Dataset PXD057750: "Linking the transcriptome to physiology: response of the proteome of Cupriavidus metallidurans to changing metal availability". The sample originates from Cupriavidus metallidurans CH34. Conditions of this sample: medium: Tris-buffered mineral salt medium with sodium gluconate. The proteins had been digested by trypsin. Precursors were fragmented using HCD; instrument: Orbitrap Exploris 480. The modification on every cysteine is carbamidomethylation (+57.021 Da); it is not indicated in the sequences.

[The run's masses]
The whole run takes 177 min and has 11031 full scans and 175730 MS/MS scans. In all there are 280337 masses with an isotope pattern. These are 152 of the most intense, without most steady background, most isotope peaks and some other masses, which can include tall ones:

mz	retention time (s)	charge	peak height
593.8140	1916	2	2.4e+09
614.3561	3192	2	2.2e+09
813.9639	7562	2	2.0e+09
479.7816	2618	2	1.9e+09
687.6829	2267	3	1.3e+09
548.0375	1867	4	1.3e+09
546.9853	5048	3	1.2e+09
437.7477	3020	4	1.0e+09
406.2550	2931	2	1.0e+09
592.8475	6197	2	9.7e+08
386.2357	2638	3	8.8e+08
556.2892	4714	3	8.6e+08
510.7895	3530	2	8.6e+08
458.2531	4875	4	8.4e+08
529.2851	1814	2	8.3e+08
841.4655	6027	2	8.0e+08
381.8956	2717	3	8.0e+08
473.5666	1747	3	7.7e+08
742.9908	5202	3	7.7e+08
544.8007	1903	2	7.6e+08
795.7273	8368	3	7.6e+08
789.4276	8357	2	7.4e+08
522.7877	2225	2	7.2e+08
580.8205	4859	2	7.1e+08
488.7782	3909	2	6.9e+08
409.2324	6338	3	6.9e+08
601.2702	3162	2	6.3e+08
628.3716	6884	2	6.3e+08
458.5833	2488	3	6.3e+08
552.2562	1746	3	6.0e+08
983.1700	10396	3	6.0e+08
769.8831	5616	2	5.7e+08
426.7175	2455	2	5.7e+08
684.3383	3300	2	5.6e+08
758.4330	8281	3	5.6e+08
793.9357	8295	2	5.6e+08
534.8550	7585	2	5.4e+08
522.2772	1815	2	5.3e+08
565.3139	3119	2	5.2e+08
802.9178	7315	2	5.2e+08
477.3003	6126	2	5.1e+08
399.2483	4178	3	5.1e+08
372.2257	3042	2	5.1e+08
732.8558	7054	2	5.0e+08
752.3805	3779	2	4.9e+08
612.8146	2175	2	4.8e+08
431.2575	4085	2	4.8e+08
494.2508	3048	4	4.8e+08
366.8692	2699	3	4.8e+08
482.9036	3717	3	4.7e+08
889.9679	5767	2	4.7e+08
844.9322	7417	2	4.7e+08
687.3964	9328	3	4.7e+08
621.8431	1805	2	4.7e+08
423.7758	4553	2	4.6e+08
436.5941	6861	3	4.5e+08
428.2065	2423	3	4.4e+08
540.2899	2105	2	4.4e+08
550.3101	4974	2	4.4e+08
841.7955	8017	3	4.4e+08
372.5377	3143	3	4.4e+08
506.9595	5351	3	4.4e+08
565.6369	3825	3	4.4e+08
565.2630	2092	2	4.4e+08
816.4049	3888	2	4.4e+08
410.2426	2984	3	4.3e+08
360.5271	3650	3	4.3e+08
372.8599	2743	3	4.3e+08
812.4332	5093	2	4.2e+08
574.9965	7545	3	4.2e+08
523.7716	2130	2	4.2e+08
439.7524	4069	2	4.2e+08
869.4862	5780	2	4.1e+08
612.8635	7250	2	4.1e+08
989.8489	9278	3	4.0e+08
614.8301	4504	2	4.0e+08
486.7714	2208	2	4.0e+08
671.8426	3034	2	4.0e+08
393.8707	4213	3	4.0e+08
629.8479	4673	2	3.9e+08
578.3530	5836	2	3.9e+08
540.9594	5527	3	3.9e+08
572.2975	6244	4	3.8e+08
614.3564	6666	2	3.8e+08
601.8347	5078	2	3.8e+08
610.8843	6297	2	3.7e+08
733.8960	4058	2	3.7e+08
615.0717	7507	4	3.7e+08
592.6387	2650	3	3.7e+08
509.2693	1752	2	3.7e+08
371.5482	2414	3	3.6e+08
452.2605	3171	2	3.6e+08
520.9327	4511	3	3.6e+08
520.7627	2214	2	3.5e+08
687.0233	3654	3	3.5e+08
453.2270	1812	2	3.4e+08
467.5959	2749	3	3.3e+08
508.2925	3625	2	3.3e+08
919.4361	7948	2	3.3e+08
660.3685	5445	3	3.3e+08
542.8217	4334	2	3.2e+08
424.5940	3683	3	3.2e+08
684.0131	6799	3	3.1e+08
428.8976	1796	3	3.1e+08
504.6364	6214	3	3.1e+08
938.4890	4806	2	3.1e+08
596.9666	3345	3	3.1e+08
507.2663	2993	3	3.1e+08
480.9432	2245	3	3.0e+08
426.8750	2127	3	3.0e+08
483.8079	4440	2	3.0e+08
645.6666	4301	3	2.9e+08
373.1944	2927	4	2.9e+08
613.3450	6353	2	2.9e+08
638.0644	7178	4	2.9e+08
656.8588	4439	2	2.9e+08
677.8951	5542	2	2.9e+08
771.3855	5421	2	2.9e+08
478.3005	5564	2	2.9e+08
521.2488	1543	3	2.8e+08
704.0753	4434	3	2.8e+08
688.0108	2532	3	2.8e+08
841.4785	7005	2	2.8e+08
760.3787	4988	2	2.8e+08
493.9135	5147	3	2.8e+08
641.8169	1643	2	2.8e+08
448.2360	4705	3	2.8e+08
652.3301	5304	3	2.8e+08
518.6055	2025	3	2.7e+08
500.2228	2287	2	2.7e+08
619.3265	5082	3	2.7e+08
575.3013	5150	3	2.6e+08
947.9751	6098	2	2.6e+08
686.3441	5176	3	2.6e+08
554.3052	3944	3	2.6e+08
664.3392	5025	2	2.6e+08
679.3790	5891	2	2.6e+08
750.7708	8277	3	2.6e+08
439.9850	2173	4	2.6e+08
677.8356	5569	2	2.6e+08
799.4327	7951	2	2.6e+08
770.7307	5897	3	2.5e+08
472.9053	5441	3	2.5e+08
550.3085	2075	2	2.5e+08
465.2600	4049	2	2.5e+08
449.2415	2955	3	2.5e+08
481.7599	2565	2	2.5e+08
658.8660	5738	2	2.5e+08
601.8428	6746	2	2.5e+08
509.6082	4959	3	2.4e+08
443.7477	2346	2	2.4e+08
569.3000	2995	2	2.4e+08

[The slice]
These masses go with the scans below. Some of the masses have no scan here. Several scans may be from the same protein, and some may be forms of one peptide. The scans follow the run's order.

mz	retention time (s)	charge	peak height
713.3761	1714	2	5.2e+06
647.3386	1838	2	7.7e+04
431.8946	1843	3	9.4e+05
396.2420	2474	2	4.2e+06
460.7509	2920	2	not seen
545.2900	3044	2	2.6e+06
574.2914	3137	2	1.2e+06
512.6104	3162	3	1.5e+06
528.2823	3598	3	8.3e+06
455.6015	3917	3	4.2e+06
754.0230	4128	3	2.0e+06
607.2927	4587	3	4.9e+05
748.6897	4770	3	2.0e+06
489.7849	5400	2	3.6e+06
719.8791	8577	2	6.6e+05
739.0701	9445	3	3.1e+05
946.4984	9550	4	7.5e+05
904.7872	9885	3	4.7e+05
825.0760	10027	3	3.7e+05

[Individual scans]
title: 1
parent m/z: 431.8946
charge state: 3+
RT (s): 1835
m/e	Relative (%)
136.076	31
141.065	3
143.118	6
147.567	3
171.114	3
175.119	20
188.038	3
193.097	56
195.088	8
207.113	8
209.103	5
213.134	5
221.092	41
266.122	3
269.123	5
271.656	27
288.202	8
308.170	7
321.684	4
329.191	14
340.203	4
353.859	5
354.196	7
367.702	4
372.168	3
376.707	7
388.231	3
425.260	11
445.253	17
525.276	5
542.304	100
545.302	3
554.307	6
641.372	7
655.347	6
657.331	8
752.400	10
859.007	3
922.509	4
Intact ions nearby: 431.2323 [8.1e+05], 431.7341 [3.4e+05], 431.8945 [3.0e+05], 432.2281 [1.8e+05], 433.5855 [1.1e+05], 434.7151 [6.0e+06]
Ranking:
#1 YAHGLPTEHIR (secure, 99%)
From: Hydroxypyruvate reductase (ttuD, Q1LRD5)
Explained peaks:
imm Y: 136.076
y1: 175.119
a2: 207.113
y3(2+): 213.134
int AHG: 266.122
y2: 288.202
int HGL: 308.170
y9(3+): 353.859
y6-H2O(2+): 367.702
b3: 372.168
y6(2+): 376.707
y3: 425.260
y4: 554.307
y5: 655.347
y6: 752.400
y8: 922.509

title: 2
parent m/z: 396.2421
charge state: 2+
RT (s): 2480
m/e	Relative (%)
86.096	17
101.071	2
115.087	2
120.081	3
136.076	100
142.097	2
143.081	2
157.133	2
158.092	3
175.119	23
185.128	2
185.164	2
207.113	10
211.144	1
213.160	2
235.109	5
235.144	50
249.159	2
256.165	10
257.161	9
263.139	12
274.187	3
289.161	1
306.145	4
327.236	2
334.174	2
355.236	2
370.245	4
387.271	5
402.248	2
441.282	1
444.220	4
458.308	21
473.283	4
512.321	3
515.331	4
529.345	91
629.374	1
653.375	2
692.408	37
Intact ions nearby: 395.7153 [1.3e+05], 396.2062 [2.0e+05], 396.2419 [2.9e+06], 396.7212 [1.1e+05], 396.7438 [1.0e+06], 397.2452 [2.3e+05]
Ranking:
#1 VYAALVR (secure, 98%)
From: Hydroxypyruvate reductase (ttuD, Q1LRD5)
Explained peaks:
imm L/I: 86.096
int AA-CO: 115.087
imm Y: 136.076
int AA: 143.081
int AL-CO: 157.133
y1-NH3: 158.092
y1: 175.119
int AL: 185.128
int LV-CO: 185.164
int YA-CO: 207.113
int LV: 213.160
int YA: 235.109
a2: 235.144
int AAL: 256.165
y2-NH3: 257.161
b2: 263.139
y2: 274.187
int YAA: 306.145
b3: 334.174
int AALV: 355.236
y3-NH3: 370.245
y3: 387.271
y4-NH3: 441.282
y4: 458.308
y5-NH3: 512.321
y5: 529.345
y6: 692.408

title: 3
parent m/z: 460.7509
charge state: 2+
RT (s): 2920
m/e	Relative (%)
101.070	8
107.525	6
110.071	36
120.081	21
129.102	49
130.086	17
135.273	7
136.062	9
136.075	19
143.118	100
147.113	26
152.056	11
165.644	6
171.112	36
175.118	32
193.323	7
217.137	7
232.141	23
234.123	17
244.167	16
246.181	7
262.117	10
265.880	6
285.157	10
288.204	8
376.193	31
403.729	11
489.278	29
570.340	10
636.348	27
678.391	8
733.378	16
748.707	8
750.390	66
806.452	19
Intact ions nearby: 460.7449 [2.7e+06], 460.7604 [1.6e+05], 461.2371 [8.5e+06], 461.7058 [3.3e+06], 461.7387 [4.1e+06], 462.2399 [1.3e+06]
Ranking:
#1 AVNFLSNR (secure, 99%)
From: Transcriptional regulator, LysR family (Rmet_4869, Q1LDP5)
Explained peaks:
imm F: 120.081
a2: 143.118
b2: 171.112
y1: 175.118
int NF-CO: 234.123
int NF: 262.117
b3: 285.157
y3: 376.193
y4: 489.278
y5: 636.348
y6: 750.390

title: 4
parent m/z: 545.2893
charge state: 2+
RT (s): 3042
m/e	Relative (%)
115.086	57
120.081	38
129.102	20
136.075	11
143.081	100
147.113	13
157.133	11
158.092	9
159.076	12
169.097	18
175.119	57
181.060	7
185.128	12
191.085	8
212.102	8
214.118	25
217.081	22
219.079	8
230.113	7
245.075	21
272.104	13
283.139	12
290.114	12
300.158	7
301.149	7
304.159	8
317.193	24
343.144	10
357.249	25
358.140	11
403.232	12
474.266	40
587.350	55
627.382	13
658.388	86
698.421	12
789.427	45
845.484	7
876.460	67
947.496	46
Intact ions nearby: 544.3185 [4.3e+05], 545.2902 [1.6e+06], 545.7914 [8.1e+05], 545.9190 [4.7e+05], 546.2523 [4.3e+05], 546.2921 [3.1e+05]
Ranking:
#1 AAASMALAVER (secure, 99%)
From: Hydroxypyruvate reductase (ttuD, Q1LRD5)
Explained peaks:
a2: 115.086
b2: 143.081
int AL-CO: 157.133
y1-NH3: 158.092
int AS: 159.076
y1: 175.119
int AL: 185.128
int SM-CO: 191.085
int AAS-H2O: 212.102
b3: 214.118
int SM: 219.079
int AAS: 230.113
int ASM-H2O: 272.104
b4-H2O: 283.139
int ASM: 290.114
b4: 301.149
y2: 304.159
y3: 403.232
y4: 474.266
y5: 587.350
y6: 658.388
y7: 789.427
y8: 876.460
y9: 947.496
Further peaks fit a co-eluting peptide: DEFAAAQPLK, charge 2, m/z 545.28; its peaks: y1 147.113, b2 245.075, y3 357.249, y6 627.382, y7 698.421, y8 845.484

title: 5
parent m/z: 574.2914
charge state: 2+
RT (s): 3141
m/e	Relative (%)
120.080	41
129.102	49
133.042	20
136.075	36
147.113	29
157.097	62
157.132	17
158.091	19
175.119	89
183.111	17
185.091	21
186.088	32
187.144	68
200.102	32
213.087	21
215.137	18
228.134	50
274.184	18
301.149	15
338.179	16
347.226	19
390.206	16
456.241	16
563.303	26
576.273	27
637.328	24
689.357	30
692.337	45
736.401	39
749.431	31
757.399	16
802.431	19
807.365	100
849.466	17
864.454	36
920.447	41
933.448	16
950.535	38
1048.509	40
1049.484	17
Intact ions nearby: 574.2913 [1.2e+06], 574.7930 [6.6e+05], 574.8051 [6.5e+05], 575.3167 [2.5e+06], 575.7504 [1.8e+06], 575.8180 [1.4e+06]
Ranking:
#1 VGALDESMVAR (secure, 99%)
From: Transcriptional regulator, LysR family (Rmet_4869, Q1LDP5)
Explained peaks:
a2: 129.102
b2: 157.097
y1-NH3: 158.091
y1: 175.119
b3: 228.134
b5: 456.241
y6: 692.337
y7: 807.365
y8: 920.447
y10: 1048.509

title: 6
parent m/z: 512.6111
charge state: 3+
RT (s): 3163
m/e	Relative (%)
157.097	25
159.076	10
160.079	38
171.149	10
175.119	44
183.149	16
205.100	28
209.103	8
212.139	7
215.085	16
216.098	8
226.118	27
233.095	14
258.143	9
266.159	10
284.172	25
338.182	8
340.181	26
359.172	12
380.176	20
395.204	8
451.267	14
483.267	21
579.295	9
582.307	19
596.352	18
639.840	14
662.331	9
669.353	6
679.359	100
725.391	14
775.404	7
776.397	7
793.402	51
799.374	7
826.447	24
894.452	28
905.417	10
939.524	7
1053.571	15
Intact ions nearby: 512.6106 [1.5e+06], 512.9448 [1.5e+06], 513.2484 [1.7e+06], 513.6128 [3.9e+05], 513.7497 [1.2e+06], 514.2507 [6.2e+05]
Ranking:
#1 VGTPQNLTELAQHK (secure, 99%)
From: Transcriptional regulator, LysR family (Rmet_4869, Q1LDP5)
Explained peaks:
b2: 157.097
b3: 258.143
y2-H2O: 266.159
y2: 284.172
y3-NH3: 395.204
y4: 483.267
b6-H2O: 579.295
y10-H2O(2+): 582.307
y5: 596.352
y11(2+): 639.840
y6: 725.391
y7: 826.447
y8: 939.524
b10: 1053.571
Further peaks fit a co-eluting peptide: MTNPMLYR, charge 2, m/z 513.25; its peaks: y1 175.119, b2 233.095, y2 338.182, y3 451.267, y5 679.359, y6 793.402, y7 894.452

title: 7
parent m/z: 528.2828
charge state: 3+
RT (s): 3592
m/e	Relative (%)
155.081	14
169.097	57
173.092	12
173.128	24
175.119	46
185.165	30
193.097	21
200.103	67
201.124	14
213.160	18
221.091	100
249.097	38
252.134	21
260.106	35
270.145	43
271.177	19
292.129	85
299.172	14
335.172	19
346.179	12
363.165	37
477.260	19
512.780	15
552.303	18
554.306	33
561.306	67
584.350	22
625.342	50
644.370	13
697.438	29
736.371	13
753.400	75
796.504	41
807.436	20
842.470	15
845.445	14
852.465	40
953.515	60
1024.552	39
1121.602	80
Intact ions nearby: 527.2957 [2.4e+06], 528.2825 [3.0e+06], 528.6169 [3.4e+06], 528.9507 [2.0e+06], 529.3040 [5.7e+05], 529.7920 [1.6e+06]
Ranking:
#1 YGAAVPATVQAHLER (secure, 99%)
From: Hydroxypyruvate reductase (ttuD, Q1LRD5)
Explained peaks:
int AT-H2O: 155.081
int PA: 169.097
int AT: 173.092
int TV-CO: 173.128
y1: 175.119
a2: 193.097
int QA: 200.103
int TV: 201.124
b2: 221.091
int PAT-H2O: 252.134
int PAT: 270.145
b3: 292.129
int VQA: 299.172
a4: 335.172
b4: 363.165
y8(2+): 477.260
y9(2+): 512.780
y10-H2O(2+): 552.303
y4: 554.306
y10(2+): 561.306
y5: 625.342
y6-NH3: 736.371
y6: 753.400
y7: 852.465
y8: 953.515
y9: 1024.552
y10: 1121.602

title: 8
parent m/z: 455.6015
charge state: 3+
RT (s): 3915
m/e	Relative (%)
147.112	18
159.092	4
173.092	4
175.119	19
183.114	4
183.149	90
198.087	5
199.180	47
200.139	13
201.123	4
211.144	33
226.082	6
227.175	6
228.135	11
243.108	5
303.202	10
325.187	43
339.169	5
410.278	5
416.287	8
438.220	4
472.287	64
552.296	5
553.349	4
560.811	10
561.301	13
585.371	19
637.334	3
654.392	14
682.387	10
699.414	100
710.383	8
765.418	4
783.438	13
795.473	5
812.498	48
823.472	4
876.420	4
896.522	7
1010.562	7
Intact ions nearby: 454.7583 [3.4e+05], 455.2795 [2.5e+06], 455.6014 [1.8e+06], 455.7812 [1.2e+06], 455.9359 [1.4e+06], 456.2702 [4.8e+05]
Ranking:
#1 LIQNLETHLGVK (secure, 99%)
From: Transcriptional regulator, LysR family (Rmet_4869, Q1LDP5)
Explained peaks:
y1: 147.112
a2: 199.180
b2: 227.175
y3: 303.202
y4: 416.287
y5: 553.349
y10-H2O(2+): 560.811
y10-NH3(2+): 561.301
y6: 654.392
y7-H2O: 765.418
y7: 783.438
y8: 896.522
y9: 1010.562

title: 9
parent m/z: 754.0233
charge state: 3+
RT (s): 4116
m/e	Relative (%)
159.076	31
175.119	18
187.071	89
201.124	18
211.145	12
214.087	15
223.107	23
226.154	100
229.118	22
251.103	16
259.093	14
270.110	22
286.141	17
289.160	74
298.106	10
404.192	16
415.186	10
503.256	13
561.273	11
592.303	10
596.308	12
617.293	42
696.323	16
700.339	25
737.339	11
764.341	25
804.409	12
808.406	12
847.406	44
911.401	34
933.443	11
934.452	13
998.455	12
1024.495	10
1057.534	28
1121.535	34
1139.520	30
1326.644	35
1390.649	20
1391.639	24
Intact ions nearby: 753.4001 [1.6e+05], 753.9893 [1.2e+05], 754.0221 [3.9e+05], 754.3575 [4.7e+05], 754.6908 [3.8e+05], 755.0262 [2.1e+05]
Ranking:
#1 GEVEETPKPGDPLFM(ox)NVDNR (secure, 99%)
From: Hydroxypyruvate reductase (ttuD, Q1LRD5)
Explained peaks:
a2: 159.076
y1: 175.119
b2: 187.071
int EV-CO: 201.124
int PL: 211.145
int PK: 226.154
int EV: 229.118
int EE: 259.093
int PGD: 270.110
b3: 286.141
y2: 289.160
y3: 404.192
b4: 415.186
y4: 503.256
y9(2+): 561.273
y5: 617.293
y6-CH4SO: 700.339
y6: 764.341
y14(2+): 808.406
y7-CH4SO: 847.406
y7: 911.401
b10: 1024.495
y9-CH4SO: 1057.534
y9: 1121.535
b11: 1139.520
y12-CH4SO: 1326.644
y12: 1390.649

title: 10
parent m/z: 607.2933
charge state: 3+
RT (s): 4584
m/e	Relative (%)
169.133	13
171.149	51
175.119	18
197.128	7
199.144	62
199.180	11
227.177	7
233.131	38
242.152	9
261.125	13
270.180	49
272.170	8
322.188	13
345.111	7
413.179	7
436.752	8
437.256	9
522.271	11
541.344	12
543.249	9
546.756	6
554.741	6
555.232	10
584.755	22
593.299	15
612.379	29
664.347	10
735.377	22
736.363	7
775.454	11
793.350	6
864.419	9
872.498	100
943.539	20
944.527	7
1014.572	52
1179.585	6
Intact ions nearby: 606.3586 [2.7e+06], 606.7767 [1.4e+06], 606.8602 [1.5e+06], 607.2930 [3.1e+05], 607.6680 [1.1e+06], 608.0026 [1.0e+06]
Ranking:
#1 M(ox)IATAHDSLEAAAAEFR (secure, 99%)
From: Hydroxypyruvate reductase (ttuD, Q1LRD5)
Explained peaks:
y1: 175.119
b2-CH4SO: 197.128
a2: 233.131
b2: 261.125
y2: 322.188
b8-H2O(2+): 413.179
y4: 522.271
b10(2+): 543.249
y5: 593.299
y6: 664.347
y7: 735.377
y8: 864.419
y11: 1179.585

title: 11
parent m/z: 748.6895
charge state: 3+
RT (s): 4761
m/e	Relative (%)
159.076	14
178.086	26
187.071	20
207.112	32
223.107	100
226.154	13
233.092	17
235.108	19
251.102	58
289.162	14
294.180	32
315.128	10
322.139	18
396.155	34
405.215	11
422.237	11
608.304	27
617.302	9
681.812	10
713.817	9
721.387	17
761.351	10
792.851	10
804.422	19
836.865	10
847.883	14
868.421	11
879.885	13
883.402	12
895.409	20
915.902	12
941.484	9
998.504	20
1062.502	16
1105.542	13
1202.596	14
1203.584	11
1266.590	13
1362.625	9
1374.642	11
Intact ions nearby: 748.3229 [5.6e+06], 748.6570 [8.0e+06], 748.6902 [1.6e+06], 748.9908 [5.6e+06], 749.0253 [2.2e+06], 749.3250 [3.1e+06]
Compared with scan 9, this peptide measures about 16.00 Da lighter. Recurring here: that scan's b2, y2 and y5. Shifted by that mass: that scan's y7 to 895.409, y9 to 1105.542, y12 to 1374.642.
Ranking:
#1 GEVEETPKPGDPLFMNVDNR (probable, 90%)
From: Hydroxypyruvate reductase (ttuD, Q1LRD5)
Explained peaks:
a2: 159.076
b2: 187.071
y2: 289.162
y5: 617.302
y7: 895.409
y9: 1105.542
y12: 1374.642
Further peaks fit a co-eluting peptide: YSYASSGTCGFGHM(ox)LGEQFK, charge 3, m/z 748.32; its peaks: b2 251.102, y2 294.180, y3 422.237, y5 608.304, y6 721.387, y7 868.421, y9 1062.502, y11 1266.590

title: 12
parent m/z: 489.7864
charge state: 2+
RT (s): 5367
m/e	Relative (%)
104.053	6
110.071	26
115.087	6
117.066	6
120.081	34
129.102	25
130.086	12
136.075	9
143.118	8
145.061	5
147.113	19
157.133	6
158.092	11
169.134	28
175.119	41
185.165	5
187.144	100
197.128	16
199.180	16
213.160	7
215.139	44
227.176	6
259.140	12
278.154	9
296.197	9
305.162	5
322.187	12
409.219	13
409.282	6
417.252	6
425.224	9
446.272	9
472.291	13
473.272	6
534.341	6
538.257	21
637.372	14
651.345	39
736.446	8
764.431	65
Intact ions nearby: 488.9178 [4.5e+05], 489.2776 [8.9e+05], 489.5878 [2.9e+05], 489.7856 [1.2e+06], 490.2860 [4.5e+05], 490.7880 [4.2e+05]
Ranking:
#1 TLLLESFR (secure, 99%)
From: Hydroxypyruvate reductase (ttuD, Q1LRD5)
Explained peaks:
imm F: 120.081
y1-NH3: 158.092
y1: 175.119
a2: 187.144
b2-H2O: 197.128
int LL-CO: 199.180
b2: 215.139
int LL: 227.176
y2-NH3: 305.162
y2: 322.187
y3: 409.219
y4: 538.257
y5: 651.345
y6: 764.431

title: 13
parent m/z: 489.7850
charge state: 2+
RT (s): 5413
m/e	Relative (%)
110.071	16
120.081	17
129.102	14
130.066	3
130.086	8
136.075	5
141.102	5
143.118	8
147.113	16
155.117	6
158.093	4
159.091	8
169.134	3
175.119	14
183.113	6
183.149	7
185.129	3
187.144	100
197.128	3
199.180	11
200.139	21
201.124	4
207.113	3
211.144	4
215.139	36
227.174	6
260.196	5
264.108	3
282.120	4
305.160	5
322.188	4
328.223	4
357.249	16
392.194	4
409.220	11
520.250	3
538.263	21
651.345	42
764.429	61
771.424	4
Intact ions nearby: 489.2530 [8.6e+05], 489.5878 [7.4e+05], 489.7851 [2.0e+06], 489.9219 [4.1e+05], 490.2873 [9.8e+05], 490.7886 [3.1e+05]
Same precursor as scan 12. The peaks in common include scan 12's b2, y1, y2, y3, y4, y5 and y6.
Ranking:
#1 TLLLESFR (secure, 99%)
From: Hydroxypyruvate reductase (ttuD, Q1LRD5)
Explained peaks:
imm F: 120.081
y1-NH3: 158.093
y1: 175.119
a2: 187.144
b2-H2O: 197.128
int LL-CO: 199.180
b2: 215.139
int LL: 227.174
y2-NH3: 305.160
y2: 322.188
b3: 328.223
y3-NH3: 392.194
y3: 409.220
y4-H2O: 520.250
y4: 538.263
y5: 651.345
y6: 764.429

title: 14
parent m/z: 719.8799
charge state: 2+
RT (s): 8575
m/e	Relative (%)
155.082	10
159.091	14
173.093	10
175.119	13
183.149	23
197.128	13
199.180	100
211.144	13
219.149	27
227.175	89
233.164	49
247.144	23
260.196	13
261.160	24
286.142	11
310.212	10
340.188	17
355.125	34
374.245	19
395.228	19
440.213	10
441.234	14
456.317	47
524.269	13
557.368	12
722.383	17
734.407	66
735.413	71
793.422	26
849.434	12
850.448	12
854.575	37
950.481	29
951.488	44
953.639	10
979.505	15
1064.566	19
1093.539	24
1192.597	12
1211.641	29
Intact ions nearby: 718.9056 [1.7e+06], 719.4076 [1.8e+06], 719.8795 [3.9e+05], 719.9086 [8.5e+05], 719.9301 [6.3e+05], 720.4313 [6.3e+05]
Ranking:
#1 VFVNWAAELFSR (secure, 99%)
From: Transcriptional regulator, LysR family (Rmet_4869, Q1LDP5)
Explained peaks:
imm W: 159.091
y1: 175.119
a2: 219.149
b2: 247.144
y6: 722.383
y7: 793.422
y8: 979.505
y9: 1093.539
y10: 1192.597
Further peaks fit a co-eluting peptide: ILFITDPLETFK, charge 2, m/z 718.91; its peaks: b2 227.175, b3 374.245, y3 395.228, y4 524.269, y6 734.407, y7 849.434, y8 950.481

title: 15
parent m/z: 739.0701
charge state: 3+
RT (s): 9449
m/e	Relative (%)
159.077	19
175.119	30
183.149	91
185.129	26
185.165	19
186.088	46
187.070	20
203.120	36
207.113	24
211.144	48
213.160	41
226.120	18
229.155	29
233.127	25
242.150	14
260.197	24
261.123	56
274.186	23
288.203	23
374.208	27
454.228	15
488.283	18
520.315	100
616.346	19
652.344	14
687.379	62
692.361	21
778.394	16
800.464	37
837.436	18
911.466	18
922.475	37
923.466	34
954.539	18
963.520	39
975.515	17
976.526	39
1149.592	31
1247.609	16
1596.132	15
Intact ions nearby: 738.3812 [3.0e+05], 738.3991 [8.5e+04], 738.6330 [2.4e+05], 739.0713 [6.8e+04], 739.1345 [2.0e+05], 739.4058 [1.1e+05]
Ranking:
#1 VLLAGLDAEALDAYLAQAELR (probable, 90%)
From: Transcriptional regulator, IclR-family (Rmet_2586, Q1LK63)
Explained peaks:
y1: 175.119
a2: 185.165
b2: 213.160
int LAG: 242.150
y2: 288.203
y4: 488.283
y5: 616.346
y6: 687.379
y7: 800.464
y8: 963.520
y10: 1149.592

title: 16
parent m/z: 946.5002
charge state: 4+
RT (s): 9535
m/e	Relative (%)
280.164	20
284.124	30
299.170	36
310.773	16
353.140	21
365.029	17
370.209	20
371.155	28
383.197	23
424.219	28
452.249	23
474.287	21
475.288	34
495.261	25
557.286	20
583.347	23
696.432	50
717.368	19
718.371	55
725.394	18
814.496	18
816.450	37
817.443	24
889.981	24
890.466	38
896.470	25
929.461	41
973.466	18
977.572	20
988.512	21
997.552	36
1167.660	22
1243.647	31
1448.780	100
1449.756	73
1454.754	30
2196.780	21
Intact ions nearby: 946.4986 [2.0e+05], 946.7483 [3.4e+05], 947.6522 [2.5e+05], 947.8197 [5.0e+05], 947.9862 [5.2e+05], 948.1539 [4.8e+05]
Ranking:
#1 APVTTLIVSDVAGDDPSAIASGPTVPDASTYADALAILK (uncertain, 60%)
#2 something else (uncertain, 40%)
From: Hydroxypyruvate reductase (ttuD, Q1LRD5), if the peptide is right
Explained peaks:
int PDA: 284.124
int DPSA: 371.155
int VPDA: 383.197
b5-H2O: 452.249
b6: 583.347
b7: 696.432
y8: 814.496
y9: 977.572
b10: 997.552
b12: 1167.660
y14: 1448.780
b15: 1454.754

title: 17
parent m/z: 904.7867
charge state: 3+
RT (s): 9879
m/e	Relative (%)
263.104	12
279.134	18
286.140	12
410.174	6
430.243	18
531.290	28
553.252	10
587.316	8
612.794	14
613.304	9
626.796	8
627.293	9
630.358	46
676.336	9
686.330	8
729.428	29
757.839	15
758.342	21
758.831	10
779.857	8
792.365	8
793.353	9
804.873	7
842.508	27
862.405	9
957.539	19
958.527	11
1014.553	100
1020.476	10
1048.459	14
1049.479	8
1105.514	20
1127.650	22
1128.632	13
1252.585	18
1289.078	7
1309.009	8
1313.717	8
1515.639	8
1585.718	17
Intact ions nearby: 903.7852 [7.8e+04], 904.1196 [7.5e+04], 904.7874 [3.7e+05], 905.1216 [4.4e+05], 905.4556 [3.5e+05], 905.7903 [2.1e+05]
Ranking:
#1 (pyro)-QKLDAHDAWGFFDAIGDLVVTGPTR (secure, 99%)
From: Hydroxypyruvate reductase (ttuD, Q1LRD5)
Explained peaks:
int FD: 263.104
int IGD: 286.140
int FFD: 410.174
y4: 430.243
y5: 531.290
b10(2+): 553.252
b11(2+): 626.796
b11(2+) isotope: 627.293
y6: 630.358
b6: 676.336
y7: 729.428
b13(2+): 757.839
b13(2+) isotope: 758.342
b14(2+): 793.353
y8: 842.508
b8: 862.405
y9: 957.539
y10: 1014.553
b10: 1105.514
y11: 1127.650
b11: 1252.585
y13: 1313.717
b14: 1585.718

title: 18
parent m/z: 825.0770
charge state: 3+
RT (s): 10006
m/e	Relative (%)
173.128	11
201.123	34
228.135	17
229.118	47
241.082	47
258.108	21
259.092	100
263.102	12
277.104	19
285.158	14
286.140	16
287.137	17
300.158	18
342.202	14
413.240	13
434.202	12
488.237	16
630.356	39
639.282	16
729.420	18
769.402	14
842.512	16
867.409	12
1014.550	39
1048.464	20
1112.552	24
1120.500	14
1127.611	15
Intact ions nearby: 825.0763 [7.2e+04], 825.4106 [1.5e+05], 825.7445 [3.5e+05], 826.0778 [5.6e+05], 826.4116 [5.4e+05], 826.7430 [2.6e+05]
Compared with scan 17, this peptide measures about 239.13 Da lighter. Recurring here: that scan's y6, y7, y8 and y10.
Ranking:
#1 LDAHDAWGFFDAIGDLVVTGPTR (probable, 90%)
From: Hydroxypyruvate reductase (ttuD, Q1LRD5)
Explained peaks:
a2: 201.123
b2: 229.118
int IGD: 286.140
b3: 300.158
y8-NH3(2+): 413.240
y6: 630.356
y7: 729.420
y8: 842.512
y10: 1014.550

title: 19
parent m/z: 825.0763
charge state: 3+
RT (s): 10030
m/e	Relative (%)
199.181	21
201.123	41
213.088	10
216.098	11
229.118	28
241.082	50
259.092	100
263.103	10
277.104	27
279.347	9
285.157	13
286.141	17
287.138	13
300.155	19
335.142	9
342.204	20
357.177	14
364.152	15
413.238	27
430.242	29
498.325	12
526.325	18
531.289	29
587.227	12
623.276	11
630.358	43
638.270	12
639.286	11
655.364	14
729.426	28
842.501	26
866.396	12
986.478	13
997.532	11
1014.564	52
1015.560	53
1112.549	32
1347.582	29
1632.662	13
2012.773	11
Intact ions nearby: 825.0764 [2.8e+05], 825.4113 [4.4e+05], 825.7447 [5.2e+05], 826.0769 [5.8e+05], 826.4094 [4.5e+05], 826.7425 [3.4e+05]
The same precursor as scan 18 and at about the same time. The peaks in common include scan 18's b2, b3, y6, y7, y8 and y10.
Ranking:
#1 LDAHDAWGFFDAIGDLVVTGPTR (secure, 99%)
From: Hydroxypyruvate reductase (ttuD, Q1LRD5)
Explained peaks:
a2: 201.123
b2: 229.118
int IGD: 286.141
b3: 300.155
int DAIG: 357.177
y4: 430.242
y5: 531.289
b6: 623.276
y6: 630.358
b11(2+): 638.270
y7: 729.426
y8: 842.501
y10-NH3: 997.532
y10: 1014.564
y10 isotope: 1015.560

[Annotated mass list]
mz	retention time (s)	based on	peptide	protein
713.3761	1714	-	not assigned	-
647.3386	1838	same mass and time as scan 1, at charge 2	YAHGLPTEHIR	ttuD
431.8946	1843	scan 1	YAHGLPTEHIR	ttuD
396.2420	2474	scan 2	VYAALVR	ttuD
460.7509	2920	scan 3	AVNFLSNR	Transcriptional regulator, LysR family (Q1LDP5)
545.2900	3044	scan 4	AAASMALAVER	ttuD
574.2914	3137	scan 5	VGALDESMVAR	Transcriptional regulator, LysR family (Q1LDP5)
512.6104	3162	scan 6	VGTPQNLTELAQHK	Transcriptional regulator, LysR family (Q1LDP5)
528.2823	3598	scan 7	YGAAVPATVQAHLER	ttuD
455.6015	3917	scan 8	LIQNLETHLGVK	Transcriptional regulator, LysR family (Q1LDP5)
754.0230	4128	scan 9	GEVEETPKPGDPLFM(ox)NVDNR	ttuD
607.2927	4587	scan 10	M(ox)IATAHDSLEAAAAEFR	ttuD
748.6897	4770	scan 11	GEVEETPKPGDPLFMNVDNR	ttuD
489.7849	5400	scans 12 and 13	TLLLESFR	ttuD
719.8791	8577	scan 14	VFVNWAAELFSR	Transcriptional regulator, LysR family (Q1LDP5)
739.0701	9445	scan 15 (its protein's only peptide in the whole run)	VLLAGLDAEALDAYLAQAELR	Transcriptional regulator, IclR-family (Q1LK63) (rests on one peptide)
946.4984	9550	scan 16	APVTTLIVSDVAGDDPSAIASGPTVPDASTYADALAILK (uncertain)	ttuD, if the peptide is right
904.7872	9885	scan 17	(pyro)-QKLDAHDAWGFFDAIGDLVVTGPTR	ttuD
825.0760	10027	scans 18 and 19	LDAHDAWGFFDAIGDLVVTGPTR	ttuD

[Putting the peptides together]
- Scans 1, 2, 4, 7, 9, 10, 11, 12, 13, 17, 18 and 19: 9 peptides of Hydroxypyruvate reductase (ttuD, Q1LRD5). These scans cover residues 9-16, 49-59, 75-85, 220-234, 238-274, 297-303 and 396-420 of its 432 residues. Scan 16 may belong here too.
- Scans 3, 5, 6, 8 and 14: 5 peptides of Transcriptional regulator, LysR family (Rmet_4869, Q1LDP5). These scans cover residues 36-47, 145-155, 174-195 and 284-295 of its 308 residues.